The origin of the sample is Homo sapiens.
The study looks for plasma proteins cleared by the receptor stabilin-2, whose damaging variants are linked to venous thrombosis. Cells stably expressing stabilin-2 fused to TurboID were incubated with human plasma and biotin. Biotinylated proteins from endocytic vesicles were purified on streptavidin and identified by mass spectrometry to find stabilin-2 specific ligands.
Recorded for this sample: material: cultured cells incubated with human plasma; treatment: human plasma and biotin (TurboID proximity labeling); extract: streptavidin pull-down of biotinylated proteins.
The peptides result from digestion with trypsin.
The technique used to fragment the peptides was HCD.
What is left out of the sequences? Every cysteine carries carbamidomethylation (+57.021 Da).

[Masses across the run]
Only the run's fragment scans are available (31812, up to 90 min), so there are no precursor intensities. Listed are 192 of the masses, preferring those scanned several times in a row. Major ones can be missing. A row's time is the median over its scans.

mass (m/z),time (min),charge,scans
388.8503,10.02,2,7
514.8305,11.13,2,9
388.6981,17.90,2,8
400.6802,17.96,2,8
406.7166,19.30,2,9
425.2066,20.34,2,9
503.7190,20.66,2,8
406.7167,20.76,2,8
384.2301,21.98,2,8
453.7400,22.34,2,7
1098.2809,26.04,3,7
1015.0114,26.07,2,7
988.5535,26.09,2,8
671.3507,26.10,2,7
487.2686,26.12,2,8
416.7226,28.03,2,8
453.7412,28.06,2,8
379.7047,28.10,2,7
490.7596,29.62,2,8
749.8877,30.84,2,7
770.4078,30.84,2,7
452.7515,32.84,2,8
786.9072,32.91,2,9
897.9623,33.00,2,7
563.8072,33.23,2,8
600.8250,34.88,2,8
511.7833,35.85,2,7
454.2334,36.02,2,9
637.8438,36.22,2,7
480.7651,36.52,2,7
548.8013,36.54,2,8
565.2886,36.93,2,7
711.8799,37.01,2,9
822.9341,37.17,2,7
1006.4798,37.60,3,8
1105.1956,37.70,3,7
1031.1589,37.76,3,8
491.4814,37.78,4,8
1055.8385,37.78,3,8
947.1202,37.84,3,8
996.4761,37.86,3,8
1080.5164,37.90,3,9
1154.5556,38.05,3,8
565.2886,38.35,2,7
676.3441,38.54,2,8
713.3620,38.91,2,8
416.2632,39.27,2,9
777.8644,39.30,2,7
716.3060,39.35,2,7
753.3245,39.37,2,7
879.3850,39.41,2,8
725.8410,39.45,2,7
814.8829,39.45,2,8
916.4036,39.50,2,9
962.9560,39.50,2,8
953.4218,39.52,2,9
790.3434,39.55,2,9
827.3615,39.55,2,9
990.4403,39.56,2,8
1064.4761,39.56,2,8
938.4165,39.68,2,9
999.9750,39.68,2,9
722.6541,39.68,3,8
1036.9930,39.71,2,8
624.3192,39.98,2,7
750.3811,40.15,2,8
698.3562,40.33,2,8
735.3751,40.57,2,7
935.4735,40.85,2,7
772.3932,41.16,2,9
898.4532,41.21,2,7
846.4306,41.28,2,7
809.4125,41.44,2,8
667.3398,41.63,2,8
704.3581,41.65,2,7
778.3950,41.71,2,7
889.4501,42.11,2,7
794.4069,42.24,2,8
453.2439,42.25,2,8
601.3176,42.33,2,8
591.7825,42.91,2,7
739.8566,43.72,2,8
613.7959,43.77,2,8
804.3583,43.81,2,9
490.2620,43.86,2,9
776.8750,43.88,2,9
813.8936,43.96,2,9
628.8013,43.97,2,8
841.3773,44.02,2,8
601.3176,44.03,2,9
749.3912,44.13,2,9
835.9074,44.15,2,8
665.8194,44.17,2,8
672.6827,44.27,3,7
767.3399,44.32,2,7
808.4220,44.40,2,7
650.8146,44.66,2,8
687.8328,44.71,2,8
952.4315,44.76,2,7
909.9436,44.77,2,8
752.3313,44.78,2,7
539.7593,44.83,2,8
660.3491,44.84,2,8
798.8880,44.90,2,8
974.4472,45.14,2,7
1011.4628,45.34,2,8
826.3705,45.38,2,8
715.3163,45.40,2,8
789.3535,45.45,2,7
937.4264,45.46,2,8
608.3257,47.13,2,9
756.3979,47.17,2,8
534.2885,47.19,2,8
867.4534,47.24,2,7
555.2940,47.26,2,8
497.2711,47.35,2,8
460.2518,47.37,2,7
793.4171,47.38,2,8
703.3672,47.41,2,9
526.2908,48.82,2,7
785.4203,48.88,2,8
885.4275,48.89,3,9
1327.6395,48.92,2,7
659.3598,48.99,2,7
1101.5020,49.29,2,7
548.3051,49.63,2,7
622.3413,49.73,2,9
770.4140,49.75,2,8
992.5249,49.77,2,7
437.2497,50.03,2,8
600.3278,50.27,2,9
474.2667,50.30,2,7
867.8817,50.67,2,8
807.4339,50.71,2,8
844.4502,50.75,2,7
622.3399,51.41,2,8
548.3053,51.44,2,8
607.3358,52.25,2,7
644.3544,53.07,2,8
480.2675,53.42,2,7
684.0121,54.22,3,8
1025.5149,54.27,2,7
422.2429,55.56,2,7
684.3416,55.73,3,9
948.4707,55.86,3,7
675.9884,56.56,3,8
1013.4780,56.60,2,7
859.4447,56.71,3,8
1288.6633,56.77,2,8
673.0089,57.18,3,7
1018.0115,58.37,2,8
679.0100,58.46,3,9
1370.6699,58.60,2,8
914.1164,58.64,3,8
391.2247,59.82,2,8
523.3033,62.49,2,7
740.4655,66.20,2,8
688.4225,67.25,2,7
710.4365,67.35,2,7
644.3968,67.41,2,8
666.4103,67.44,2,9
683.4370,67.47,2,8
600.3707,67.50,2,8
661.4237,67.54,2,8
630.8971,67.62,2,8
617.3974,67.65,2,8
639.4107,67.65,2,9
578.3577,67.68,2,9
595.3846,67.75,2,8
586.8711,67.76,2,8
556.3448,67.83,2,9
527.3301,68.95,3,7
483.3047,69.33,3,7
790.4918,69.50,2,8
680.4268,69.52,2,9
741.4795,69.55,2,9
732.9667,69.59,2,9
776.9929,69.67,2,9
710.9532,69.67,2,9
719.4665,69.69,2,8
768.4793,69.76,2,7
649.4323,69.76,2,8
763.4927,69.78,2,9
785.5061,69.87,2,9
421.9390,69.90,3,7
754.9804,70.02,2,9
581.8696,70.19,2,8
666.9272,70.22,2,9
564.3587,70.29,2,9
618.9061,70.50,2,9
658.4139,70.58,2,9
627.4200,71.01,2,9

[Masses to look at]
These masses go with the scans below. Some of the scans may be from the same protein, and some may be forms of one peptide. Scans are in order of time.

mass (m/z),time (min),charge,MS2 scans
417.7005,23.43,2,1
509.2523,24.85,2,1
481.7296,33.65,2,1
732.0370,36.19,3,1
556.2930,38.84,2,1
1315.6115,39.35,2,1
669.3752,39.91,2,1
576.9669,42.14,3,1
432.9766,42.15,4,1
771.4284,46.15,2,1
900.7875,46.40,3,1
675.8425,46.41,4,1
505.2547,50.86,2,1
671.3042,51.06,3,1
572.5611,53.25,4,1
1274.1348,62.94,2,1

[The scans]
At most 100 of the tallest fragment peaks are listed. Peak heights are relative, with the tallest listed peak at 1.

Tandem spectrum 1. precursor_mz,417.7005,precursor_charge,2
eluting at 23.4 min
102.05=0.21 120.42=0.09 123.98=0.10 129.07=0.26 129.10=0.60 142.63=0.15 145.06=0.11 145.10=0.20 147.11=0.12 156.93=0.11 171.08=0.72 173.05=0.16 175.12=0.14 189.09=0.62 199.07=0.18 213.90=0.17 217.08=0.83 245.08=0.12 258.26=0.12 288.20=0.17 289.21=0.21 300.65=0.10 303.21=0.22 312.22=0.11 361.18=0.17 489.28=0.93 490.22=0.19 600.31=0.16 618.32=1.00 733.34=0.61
Ions assigned: 147.11 [y1 +K]; 303.21 [y2 +R]; 489.28 [y4 +GE]; 618.32 [y5 +E]; 733.34 [y6 +D]; 217.08 [b2 +TD]; 129.10 [y1-H2O]; 600.31 [y5-H2O]; 199.07 [b2-H2O]; 189.09 [a2]; 245.08 [internal-DE]; 102.05 [imm(E)]
Peptide matches:
1. TDEGERK (0.99)

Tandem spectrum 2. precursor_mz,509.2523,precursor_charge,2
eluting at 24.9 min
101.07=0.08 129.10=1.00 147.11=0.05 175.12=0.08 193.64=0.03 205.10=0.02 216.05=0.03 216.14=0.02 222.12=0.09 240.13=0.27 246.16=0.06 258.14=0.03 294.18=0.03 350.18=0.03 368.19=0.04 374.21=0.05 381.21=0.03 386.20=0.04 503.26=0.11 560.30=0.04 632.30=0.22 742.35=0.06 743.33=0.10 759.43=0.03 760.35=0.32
Ions assigned: 175.12 [y1 +R]; 246.16 [y2 +A]; 374.21 [y3 +Q]; 503.26 [y4 +E]; 632.30 [y5 +E]; 760.35 [y6 +Q]; 258.14 [b2 +EK]; 386.20 [b3 +Q]; 742.35 [y6-H2O]; 743.33 [y6-NH3]; 240.13 [b2-H2O]; 368.19 [b3-H2O]; 101.07 [imm(Q)]
Peptide matches:
1. EKQEEQAR (0.99)

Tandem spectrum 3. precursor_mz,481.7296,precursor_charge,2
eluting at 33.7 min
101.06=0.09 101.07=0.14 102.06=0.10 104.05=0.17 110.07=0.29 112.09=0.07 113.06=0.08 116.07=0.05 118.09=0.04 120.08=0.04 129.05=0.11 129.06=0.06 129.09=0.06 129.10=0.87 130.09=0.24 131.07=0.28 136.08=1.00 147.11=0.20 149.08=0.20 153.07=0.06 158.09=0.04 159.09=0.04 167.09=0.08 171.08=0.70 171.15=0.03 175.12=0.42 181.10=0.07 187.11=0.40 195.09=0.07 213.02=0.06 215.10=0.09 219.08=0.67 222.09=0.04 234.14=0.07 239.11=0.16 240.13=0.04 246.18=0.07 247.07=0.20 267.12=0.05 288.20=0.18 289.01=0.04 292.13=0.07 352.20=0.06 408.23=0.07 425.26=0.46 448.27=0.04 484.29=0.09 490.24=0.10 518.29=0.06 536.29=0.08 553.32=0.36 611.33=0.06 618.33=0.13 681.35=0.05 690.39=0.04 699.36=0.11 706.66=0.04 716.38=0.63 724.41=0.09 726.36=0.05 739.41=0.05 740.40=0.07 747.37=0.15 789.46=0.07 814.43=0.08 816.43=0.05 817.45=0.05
Ions assigned: 175.12 [y1 +R]; 288.20 [y2 +L]; 425.26 [y3 +H]; 553.32 [y4 +Q]; 716.38 [y5 +Y]; 247.07 [b2 +DM]; 158.09 [y1-NH3]; 408.23 [y3-NH3]; 536.29 [y4-NH3]; 699.36 [y5-NH3]; 219.08 [a2]; 292.13 [internal-YQ]; 101.07 [imm(Q)]; 104.05 [imm(M)]; 110.07 [imm(H)]; 112.09 [imm(R-NH3)]; 136.08 [imm(Y)]
Peptide matches:
1. DMYQHLR (0.98)

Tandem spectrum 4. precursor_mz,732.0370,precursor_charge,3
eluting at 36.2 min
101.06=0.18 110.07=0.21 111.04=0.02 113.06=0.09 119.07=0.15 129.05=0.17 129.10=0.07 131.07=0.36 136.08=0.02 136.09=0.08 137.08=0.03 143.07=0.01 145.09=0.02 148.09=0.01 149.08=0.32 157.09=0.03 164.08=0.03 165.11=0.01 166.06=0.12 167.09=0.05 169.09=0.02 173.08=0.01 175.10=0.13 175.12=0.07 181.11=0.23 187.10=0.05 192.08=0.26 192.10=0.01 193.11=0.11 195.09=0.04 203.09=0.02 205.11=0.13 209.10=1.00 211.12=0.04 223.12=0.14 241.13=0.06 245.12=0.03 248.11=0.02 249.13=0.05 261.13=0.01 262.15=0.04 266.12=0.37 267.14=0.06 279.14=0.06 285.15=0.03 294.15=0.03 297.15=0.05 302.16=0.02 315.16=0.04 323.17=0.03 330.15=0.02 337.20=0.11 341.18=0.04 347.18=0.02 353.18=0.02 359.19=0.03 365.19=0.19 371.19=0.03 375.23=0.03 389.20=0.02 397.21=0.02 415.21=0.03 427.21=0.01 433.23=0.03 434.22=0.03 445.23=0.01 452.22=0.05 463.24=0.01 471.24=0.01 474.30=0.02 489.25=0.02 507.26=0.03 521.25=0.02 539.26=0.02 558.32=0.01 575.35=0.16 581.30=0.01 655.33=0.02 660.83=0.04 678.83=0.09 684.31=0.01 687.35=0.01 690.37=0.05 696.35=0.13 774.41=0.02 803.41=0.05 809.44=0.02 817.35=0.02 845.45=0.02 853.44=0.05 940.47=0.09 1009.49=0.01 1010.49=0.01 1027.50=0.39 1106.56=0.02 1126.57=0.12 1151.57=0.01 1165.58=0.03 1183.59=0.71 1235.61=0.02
Ions assigned: nothing assigned
Peptide matches: not identified

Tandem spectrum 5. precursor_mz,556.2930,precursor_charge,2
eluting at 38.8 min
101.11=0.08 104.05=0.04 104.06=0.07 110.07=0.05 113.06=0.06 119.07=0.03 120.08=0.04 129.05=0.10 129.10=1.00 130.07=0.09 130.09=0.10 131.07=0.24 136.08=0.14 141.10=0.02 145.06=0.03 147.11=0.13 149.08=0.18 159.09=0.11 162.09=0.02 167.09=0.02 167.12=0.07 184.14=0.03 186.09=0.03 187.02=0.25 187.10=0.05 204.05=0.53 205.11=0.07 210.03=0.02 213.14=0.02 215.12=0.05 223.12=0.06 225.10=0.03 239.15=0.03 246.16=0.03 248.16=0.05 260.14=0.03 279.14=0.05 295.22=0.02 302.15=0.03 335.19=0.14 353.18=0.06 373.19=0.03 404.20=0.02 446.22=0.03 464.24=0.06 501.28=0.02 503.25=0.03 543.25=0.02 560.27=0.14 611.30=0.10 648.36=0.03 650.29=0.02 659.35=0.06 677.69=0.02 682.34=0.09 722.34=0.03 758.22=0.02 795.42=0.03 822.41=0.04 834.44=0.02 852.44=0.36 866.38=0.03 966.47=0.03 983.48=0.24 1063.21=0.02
Ions assigned: 147.11 [y1 +K]; 248.16 [y2 +T]; 335.19 [y3 +S]; 464.24 [y4 +E]; 611.30 [y5 +F]; 682.34 [y6 +A]; 795.42 [y7 +L]; 852.44 [y8 +G]; 983.48 [y9 +M]; 260.14 [b2 +KM]; 501.28 [b5 +GLA]; 648.36 [b6 +F]; 129.10 [y1-H2O]; 130.09 [y1-NH3]; 446.22 [y4-H2O]; 966.47 [y9-NH3]; 101.11 [a1]; 302.15 [internal-MGL]; 373.19 [internal-MGLA]; 104.05 [imm(M)]; 120.08 [imm(F)]
Peptide matches:
1. KMGLAFESTK (0.99)

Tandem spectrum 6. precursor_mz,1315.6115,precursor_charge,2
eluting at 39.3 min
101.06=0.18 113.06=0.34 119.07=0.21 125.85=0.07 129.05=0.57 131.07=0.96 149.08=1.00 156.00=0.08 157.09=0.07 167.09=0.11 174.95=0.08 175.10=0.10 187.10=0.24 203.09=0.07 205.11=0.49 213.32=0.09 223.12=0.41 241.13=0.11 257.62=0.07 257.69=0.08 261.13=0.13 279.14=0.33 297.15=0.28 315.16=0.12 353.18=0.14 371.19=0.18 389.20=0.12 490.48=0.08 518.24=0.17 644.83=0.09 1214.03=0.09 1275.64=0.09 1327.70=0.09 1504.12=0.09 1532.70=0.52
Ions assigned: nothing assigned
Peptide matches: unassigned

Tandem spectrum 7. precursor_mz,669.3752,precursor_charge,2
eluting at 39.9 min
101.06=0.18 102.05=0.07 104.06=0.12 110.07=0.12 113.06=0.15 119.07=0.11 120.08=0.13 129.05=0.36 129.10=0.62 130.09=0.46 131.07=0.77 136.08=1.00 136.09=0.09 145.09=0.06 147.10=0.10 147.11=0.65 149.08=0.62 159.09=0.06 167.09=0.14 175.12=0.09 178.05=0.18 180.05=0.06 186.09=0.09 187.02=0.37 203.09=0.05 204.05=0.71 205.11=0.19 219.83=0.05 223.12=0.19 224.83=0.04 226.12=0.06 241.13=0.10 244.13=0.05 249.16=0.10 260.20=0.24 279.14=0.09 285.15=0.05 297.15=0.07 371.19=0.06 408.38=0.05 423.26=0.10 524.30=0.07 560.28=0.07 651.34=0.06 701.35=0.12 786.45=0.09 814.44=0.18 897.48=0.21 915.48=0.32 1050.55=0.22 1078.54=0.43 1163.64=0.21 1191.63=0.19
Ions assigned: 147.11 [y1 +K]; 260.20 [y2 +L]; 423.26 [y3 +Y]; 524.30 [y4 +T]; 701.35 [b6]; 814.44 [b7 +I]; 915.48 [b8 +T]; 1078.54 [b9 +Y]; 1191.63 [b10 +L]; 129.10 [y1-H2O]; 130.09 [y1-NH3]; 285.15 [b5-H2O^2+]; 897.48 [b8-H2O]; 786.45 [a7]; 1050.55 [a9]; 1163.64 [a10]; 102.05 [imm(E)]; 136.08 [imm(Y)]
Peptide matches:
1. STIRENITYLK (0.99)

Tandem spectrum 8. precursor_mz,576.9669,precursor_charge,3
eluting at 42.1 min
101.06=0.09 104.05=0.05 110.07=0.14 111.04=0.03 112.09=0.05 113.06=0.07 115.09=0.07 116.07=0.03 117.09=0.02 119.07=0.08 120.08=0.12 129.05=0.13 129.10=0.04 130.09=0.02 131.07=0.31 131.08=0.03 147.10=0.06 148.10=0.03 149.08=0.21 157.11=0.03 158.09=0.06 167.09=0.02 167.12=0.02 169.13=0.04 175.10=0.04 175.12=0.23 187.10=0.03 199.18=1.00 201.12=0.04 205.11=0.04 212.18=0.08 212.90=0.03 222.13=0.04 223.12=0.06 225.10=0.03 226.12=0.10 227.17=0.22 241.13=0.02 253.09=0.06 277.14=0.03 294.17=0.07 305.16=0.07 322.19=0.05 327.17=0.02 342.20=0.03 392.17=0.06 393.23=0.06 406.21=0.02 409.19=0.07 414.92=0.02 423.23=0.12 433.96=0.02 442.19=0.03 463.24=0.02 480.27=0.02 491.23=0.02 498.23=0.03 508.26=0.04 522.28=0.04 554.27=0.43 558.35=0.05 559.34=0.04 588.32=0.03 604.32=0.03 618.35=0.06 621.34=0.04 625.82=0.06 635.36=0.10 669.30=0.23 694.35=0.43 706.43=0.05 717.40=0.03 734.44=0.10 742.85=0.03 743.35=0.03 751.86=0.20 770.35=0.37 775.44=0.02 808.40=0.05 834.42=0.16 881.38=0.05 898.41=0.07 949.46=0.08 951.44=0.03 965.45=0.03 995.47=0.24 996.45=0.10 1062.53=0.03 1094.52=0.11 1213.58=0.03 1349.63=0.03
Ions assigned: 175.12 [y1 +R]; 322.19 [y2 +F]; 423.23 [y3 +T]; 554.27 [y4 +M]; 669.30 [y5 +D]; 770.35 [y6 +T]; 898.41 [y7 +Q]; 995.47 [y8 +P]; 498.23 [y8^2+]; 1094.52 [y9 +V]; 625.82 [y10^2+ +R]; 694.35 [y11^2+ +H]; 463.24 [y11^3+]; 751.86 [y12^2+ +D]; 808.40 [y13^2+ +L]; 227.17 [b2 +LL]; 342.20 [b3 +D]; 635.36 [b5 +HR]; 734.44 [b6 +V]; 480.27 [b8^2+ +PQ]; 157.11 [y1-H2O]; 158.09 [y1-NH3]; 305.16 [y2-NH3]; 406.21 [y3-NH3]; 881.38 [y7-NH3]; 742.85 [y12-H2O^2+]; 743.35 [y12-NH3^2+]; 717.40 [b6-NH3]; 199.18 [a2]; 706.43 [a6]; 225.10 [internal-DH-CO]; 226.12 [internal-PQ]; 253.09 [internal-DH]; 294.17 [internal-HR]; 327.17 [internal-PQT]; 393.23 [internal-HRV]; 409.19 [internal-DHR]; 442.19 [internal-PQTD]; 508.26 [internal-DHRV]; 522.28 [internal-LDHR]; 104.05 [imm(M)]; 110.07 [imm(H)]; 112.09 [imm(R-NH3)]; 120.08 [imm(F)]
Peptide matches:
1. LLDHRVPQTDMTFR (0.99)

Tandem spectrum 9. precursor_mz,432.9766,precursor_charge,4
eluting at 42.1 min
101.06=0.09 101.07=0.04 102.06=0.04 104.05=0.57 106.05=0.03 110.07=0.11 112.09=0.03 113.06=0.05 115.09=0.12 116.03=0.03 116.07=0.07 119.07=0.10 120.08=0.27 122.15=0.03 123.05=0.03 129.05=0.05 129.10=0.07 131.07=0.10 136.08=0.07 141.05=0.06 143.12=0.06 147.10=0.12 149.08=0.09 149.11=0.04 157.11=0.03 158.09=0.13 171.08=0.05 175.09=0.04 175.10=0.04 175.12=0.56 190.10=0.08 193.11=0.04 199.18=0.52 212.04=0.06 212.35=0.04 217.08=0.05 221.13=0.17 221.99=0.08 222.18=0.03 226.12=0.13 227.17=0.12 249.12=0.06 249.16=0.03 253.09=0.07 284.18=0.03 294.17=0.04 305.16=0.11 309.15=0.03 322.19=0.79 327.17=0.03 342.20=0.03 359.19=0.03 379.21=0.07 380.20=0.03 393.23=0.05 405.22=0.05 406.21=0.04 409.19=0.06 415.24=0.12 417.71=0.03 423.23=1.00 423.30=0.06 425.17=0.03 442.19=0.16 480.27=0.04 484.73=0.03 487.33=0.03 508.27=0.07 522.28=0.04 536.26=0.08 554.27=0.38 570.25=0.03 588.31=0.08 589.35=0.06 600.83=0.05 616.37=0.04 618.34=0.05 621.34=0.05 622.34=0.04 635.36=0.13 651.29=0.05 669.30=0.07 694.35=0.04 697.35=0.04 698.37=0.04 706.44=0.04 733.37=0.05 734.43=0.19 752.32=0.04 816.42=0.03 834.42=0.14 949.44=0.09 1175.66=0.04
The same neutral mass as scan 8, at another charge and at about the same time. The peaks in common include scan 8's b6, b8^2+, y1, y2, y3, y4, y5 and y11^2+.
Ions assigned: 175.12 [y1 +R]; 322.19 [y2 +F]; 423.23 [y3 +T]; 554.27 [y4 +M]; 669.30 [y5 +D]; 694.35 [y11^2+]; 227.17 [b2 +LL]; 342.20 [b3 +D]; 635.36 [b5 +HR]; 734.43 [b6 +V]; 480.27 [b8^2+ +PQ]; 588.31 [b10^2+ +TD]; 157.11 [y1-H2O]; 158.09 [y1-NH3]; 305.16 [y2-NH3]; 405.22 [y3-H2O]; 406.21 [y3-NH3]; 536.26 [y4-H2O]; 651.29 [y5-H2O]; 618.34 [b5-NH3]; 522.28 [b9-NH3^2+]; 199.18 [a2]; 706.44 [a6]; 217.08 [internal-TD]; 221.13 [internal-TF-CO]; 226.12 [internal-PQ]; 249.12 [internal-TF]; 253.09 [internal-DH]; 294.17 [internal-HR]; 327.17 [internal-PQT]; 393.23 [internal-HRV]; 409.19 [internal-DHR]; 442.19 [internal-PQTD]; 101.07 [imm(Q)]; 104.05 [imm(M)]; 110.07 [imm(H)]; 112.09 [imm(R-NH3)]; 120.08 [imm(F)]
Peptide matches:
1. LLDHRVPQTDMTFR (0.99)

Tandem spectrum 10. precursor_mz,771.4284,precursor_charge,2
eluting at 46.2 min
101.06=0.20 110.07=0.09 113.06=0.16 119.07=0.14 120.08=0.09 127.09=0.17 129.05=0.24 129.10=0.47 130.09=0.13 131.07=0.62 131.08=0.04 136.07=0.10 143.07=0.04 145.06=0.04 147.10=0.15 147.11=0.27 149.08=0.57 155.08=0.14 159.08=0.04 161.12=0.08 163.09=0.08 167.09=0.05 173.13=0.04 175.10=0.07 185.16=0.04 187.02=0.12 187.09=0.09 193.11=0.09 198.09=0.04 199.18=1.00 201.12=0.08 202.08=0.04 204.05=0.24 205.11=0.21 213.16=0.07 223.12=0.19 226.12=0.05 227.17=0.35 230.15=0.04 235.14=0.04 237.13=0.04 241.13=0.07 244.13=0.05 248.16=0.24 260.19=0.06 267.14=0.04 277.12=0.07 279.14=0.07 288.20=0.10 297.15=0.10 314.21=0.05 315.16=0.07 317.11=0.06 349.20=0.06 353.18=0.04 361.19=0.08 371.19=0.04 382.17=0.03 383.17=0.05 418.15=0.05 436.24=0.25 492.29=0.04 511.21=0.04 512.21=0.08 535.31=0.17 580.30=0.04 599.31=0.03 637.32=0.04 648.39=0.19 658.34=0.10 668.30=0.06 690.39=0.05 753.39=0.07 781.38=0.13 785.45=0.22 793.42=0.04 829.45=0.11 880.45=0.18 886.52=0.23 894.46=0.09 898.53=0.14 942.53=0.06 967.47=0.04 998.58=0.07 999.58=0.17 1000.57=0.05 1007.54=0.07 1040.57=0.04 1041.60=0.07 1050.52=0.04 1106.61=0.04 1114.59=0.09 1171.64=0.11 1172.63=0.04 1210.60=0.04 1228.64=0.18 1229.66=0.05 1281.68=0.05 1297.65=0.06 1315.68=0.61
Ions assigned: 147.11 [y1 +K]; 248.16 [y2 +T]; 349.20 [y3 +T]; 436.24 [y4 +S]; 535.31 [y5 +V]; 648.39 [y6 +L]; 785.45 [y7 +H]; 898.53 [y8 +L]; 999.58 [y9 +T]; 1114.59 [y10 +N[Deamidated]]; 1171.64 [y11 +G]; 1228.64 [y12 +G]; 1315.68 [y13 +S]; 658.34 [y13^2+]; 227.17 [b2 +LL]; 314.21 [b3 +S]; 894.46 [b9]; 1007.54 [b10 +L]; 1106.61 [b11 +V]; 129.10 [y1-H2O]; 130.09 [y1-NH3]; 230.15 [y2-H2O]; 1297.65 [y13-H2O]; 199.18 [a2]; 202.08 [internal-SGG]; 315.16 [internal-LSGG]; 317.11 [internal-SGGN[Deamidated]]; 110.07 [imm(H)]
Peptide matches:
1. LLSGGN[Deamidated]TLHLVSTTK (0.98)

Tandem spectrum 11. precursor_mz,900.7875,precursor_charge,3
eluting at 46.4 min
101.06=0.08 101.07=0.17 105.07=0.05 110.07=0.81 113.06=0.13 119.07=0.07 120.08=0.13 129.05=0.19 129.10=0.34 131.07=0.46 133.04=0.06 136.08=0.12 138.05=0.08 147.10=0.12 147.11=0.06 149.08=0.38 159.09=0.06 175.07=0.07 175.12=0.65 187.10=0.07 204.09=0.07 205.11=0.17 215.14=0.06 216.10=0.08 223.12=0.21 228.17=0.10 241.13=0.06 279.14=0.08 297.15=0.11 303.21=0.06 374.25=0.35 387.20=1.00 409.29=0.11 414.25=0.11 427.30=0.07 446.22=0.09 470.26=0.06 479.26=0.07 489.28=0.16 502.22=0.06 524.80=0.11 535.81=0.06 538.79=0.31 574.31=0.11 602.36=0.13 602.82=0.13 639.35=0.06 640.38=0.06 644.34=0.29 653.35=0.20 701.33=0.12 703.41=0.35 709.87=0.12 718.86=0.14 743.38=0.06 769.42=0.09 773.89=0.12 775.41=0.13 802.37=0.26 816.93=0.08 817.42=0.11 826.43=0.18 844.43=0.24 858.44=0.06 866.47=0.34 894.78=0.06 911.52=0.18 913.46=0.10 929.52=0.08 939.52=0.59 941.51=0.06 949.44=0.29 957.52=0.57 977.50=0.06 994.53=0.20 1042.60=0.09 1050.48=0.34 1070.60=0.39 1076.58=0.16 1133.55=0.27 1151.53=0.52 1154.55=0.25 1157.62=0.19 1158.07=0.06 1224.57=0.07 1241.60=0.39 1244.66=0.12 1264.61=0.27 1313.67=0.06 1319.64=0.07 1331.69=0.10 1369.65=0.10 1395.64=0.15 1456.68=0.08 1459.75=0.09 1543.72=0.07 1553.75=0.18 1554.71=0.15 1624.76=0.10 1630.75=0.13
Ions assigned: 175.12 [y1 +R]; 303.21 [y2 +K]; 374.25 [y3 +A]; 489.28 [y4 +D]; 602.36 [y5 +L]; 703.41 [y6 +T]; 866.47 [y7 +Y]; 994.53 [y8 +Q]; 1154.55 [y9 +C]; 1241.60 [y10 +S]; 1369.65 [y11 +Q]; 1456.68 [y12 +S]; 1543.72 [y13 +S]; 1630.75 [y14 +S]; 446.22 [b4]; 743.38 [b7 +PLS]; 844.43 [b8 +T]; 957.52 [b9 +L]; 479.26 [b9^2+]; 1070.60 [b10 +I]; 535.81 [b10^2+]; 1157.62 [b11 +S]; 1244.66 [b12 +S]; 1331.69 [b13 +S]; 1459.75 [b14 +Q]; 773.89 [b15^2+ +S]; 977.50 [y8-NH3]; 1224.57 [y10-NH3]; 826.43 [b8-H2O]; 470.26 [b9-H2O^2+]; 1313.67 [b13-H2O]; 929.52 [a9]; 1042.60 [a10]; 894.78 [precursor-H2O^3+]; 101.07 [imm(Q)]; 133.04 [imm(C(cam))]; 136.08 [imm(Y)]
Peptide matches:
1. GMTRPLSTLISSSQSCQYTLDAKR (0.99)

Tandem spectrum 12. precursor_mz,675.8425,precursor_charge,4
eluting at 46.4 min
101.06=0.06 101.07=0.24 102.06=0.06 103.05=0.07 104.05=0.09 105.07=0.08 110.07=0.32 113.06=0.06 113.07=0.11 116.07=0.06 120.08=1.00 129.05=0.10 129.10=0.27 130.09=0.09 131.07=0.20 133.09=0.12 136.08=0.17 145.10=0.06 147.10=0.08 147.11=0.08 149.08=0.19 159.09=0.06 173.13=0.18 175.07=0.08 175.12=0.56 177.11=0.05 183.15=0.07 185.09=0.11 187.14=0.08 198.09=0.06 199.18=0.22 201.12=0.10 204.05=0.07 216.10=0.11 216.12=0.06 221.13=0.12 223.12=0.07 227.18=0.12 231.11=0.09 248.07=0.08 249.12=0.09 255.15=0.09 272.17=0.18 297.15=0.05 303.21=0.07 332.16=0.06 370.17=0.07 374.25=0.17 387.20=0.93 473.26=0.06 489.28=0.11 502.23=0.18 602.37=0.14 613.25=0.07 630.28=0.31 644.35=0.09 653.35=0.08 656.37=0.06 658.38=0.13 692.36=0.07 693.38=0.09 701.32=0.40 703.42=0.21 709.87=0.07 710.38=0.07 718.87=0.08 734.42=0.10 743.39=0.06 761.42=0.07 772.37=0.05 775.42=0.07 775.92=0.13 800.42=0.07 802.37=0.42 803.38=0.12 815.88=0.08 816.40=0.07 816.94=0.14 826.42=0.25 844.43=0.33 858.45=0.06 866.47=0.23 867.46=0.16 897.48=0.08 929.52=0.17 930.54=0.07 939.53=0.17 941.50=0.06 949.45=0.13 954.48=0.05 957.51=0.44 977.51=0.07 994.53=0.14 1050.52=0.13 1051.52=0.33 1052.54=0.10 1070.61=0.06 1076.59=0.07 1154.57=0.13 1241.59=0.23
Same neutral mass as scan 11, in a different charge state and at about the same time. The peaks in common include scan 11's y3, y4, y5, y6, y7, y8, y9 and y10.
Ions assigned: 175.12 [y1 +R]; 303.21 [y2 +K]; 374.25 [y3 +A]; 489.28 [y4 +D]; 602.37 [y5 +L]; 703.42 [y6 +T]; 866.47 [y7 +Y]; 994.53 [y8 +Q]; 1154.57 [y9 +C]; 1241.59 [y10 +S]; 772.37 [y13^2+ +SSQ]; 815.88 [y14^2+ +S]; 656.37 [b6]; 743.39 [b7 +S]; 844.43 [b8 +T]; 957.51 [b9 +L]; 1070.61 [b10 +I]; 977.51 [y8-NH3]; 826.42 [b8-H2O]; 929.52 [a9]; 101.07 [imm(Q)]; 104.05 [imm(M)]; 136.08 [imm(Y)]
Peptide matches:
1. GMTRPLSTLISSSQSCQYTLDAKR (0.99)

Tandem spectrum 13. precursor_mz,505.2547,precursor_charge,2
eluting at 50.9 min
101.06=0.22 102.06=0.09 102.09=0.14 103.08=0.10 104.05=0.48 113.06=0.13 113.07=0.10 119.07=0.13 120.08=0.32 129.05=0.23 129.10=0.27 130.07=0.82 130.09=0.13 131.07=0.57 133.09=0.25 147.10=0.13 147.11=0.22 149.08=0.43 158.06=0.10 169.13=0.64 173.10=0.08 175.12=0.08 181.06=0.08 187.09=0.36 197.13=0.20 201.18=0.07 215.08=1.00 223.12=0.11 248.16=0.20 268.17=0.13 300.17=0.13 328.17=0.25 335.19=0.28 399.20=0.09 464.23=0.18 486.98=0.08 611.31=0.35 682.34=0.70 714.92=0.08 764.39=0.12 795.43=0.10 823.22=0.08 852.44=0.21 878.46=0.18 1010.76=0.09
Compared with scan 5, the neutral mass is about 102.08 Da lighter. Shared peaks include that scan's y1, y2, y3, y4, y5, y6, y7 and y8. Moved by the same mass: that scan's b2 to 158.06 (b1 here), b5 to 399.20 (b4 here).
Ions assigned: 147.11 [y1 +K]; 248.16 [y2 +T]; 335.19 [y3 +S]; 464.23 [y4 +E]; 611.31 [y5 +F]; 682.34 [y6 +A]; 795.43 [y7 +L]; 852.44 [y8 +G]; 158.06 [b1 +[Delta:H(2)C(2)]-M]; 215.08 [b2 +G]; 328.17 [b3 +L]; 399.20 [b4 +A]; 129.10 [y1-H2O]; 130.09 [y1-NH3]; 130.07 [a1]; 187.09 [a2]; 300.17 [a3]; 102.06 [imm(E)]; 104.05 [imm(M)]; 120.08 [imm(F)]
Peptide matches:
1. [Delta:H(2)C(2)]-MGLAFESTK (0.90)

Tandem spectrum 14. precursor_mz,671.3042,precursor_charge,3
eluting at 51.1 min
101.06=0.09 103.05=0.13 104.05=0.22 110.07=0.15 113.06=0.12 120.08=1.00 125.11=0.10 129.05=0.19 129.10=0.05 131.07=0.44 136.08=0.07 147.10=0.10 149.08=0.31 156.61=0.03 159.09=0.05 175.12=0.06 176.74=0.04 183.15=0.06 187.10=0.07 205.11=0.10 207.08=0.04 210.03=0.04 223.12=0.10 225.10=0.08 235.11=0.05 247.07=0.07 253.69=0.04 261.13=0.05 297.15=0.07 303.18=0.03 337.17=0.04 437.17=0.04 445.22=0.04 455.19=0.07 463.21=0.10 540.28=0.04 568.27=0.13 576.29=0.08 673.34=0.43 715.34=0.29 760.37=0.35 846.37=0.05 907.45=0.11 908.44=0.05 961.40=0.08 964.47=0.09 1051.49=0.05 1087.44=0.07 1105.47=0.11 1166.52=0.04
Ions assigned: 175.12 [y1 +R]; 303.18 [y2 +Q]; 463.21 [y3 +C]; 576.29 [y4 +L]; 673.34 [y5 +P]; 337.17 [y5^2+]; 760.37 [y6 +S]; 907.45 [y7 +F]; 964.47 [y8 +G]; 1051.49 [y9 +S]; 1166.52 [y10 +D]; 225.10 [b2 +HS]; 455.19 [b4 +TE]; 568.27 [b5 +L]; 715.34 [b6 +F]; 846.37 [b7 +M]; 961.40 [b8 +D]; 1105.47 [b10 +SG]; 445.22 [y7-H2O^2+]; 207.08 [b2-H2O]; 437.17 [b4-H2O]; 1087.44 [b10-H2O]; 540.28 [a5]; 235.11 [internal-FS]; 247.07 [internal-MD]; 104.05 [imm(M)]; 110.07 [imm(H)]; 120.08 [imm(F)]
Peptide matches:
1. HSTELFMDSGFSPLCQR (0.99)

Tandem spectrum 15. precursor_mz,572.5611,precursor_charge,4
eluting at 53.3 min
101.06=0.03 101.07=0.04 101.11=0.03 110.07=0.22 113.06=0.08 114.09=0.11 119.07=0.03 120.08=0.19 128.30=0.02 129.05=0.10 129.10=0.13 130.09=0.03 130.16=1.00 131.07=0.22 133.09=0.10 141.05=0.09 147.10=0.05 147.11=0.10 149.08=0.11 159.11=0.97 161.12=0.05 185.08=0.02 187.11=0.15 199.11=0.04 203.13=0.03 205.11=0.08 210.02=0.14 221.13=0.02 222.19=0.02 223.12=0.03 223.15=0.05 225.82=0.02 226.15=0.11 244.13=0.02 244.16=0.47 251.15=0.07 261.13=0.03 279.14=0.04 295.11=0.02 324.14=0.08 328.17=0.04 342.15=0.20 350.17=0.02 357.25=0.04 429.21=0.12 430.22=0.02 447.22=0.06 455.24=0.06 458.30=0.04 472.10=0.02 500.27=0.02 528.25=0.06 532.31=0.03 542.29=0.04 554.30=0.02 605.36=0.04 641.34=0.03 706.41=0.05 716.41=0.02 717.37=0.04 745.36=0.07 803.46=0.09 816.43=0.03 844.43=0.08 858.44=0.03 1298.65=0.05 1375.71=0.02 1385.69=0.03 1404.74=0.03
Ions assigned: 147.11 [y1 +K]; 244.16 [y2 +P]; 357.25 [y3 +I]; 458.30 [y4 +T]; 605.36 [y5 +F]; 706.41 [y6 +T]; 803.46 [y7 +P]; 187.11 [b2 +SV]; 244.13 [b3 +G]; 528.25 [b5 +FH]; 641.34 [b6 +L]; 1385.69 [b12]; 129.10 [y1-H2O]; 130.09 [y1-NH3]; 226.15 [y2-H2O]; 159.11 [a2]; 342.15 [internal-GFH]; 447.22 [internal-PTFT]; 455.24 [internal-GFHL]; 745.36 [internal-PSREFQ]; 101.07 [imm(Q)]; 101.11 [imm(K)]; 110.07 [imm(H)]; 120.08 [imm(F)]
Peptide matches:
1. SVGFHLPSREFQVPTFTIPK (0.99)

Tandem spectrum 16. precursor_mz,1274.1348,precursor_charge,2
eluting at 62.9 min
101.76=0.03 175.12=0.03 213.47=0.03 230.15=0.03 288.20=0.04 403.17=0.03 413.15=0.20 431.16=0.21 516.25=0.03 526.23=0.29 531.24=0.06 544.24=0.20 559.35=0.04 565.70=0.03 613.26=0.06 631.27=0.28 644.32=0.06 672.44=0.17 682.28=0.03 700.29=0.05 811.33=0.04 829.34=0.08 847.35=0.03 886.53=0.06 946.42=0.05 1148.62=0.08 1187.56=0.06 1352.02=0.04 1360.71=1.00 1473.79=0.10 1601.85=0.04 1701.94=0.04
Ions assigned: 175.12 [y1 +R]; 288.20 [y2 +L]; 559.35 [y5 +GTI]; 672.44 [y6 +L]; 886.53 [y8 +VD]; 1148.62 [y10 +FD]; 1360.71 [y12 +PD]; 1473.79 [y13 +I]; 1601.85 [y14 +Q]; 431.16 [b4]; 544.24 [b5 +L]; 631.27 [b6 +S]; 847.35 [b8 +SE]; 946.42 [b9 +V]; 1187.56 [b11 +QI]; 413.15 [b4-H2O]; 526.23 [b5-H2O]; 613.26 [b6-H2O]; 700.29 [b7-H2O]; 829.34 [b8-H2O]; 516.25 [a5]
Peptide matches:
1. [Gln->pyro-Glu]-QSMTLSSEVQIPDFDVDLGTILR (0.99)

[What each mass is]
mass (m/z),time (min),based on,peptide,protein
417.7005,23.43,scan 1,TDEGERK,LAMB1
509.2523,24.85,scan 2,EKQEEQAR,LAMB1
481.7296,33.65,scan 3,DMYQHLR,MBTPS1
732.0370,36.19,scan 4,unknown,-
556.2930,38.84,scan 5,KMGLAFESTK,APOB
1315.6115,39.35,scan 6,unknown,-
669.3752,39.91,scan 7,STIRENITYLK,ACACB
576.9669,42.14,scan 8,LLDHRVPQTDMTFR,APOB
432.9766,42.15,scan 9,LLDHRVPQTDMTFR,APOB
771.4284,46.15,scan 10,LLSGGN[Deamidated]TLHLVSTTK,APOB
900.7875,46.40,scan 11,GMTRPLSTLISSSQSCQYTLDAKR,APOB
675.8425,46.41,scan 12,GMTRPLSTLISSSQSCQYTLDAKR,APOB
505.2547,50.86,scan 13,[Delta:H(2)C(2)]-MGLAFESTK,APOB
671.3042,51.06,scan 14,HSTELFMDSGFSPLCQR,ACACB
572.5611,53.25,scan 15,SVGFHLPSREFQVPTFTIPK,APOB
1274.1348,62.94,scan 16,[Gln->pyro-Glu]-QSMTLSSEVQIPDFDVDLGTILR,APOB

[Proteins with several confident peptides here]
- Scans 1 and 2: 2 peptides of Laminin subunit beta-1 (LAMB1, P07942). These scans cover residues 1369-1376 and 1418-1424 of its 1786 residues.
- Scans 5, 8, 9, 10, 11, 12, 13, 15 and 16: 7 peptides of Apolipoprotein B-100 (APOB, P04114). These scans cover residues 230-253, 305-314, 935-949, 1056-1078, 1211-1224 and 1325-1344 of its 4563 residues.
- Scans 7 and 14: 2 peptides of Acetyl-CoA carboxylase 2 (ACACB, O00763). These scans cover residues 1349-1365 and 2397-2407 of its 2458 residues.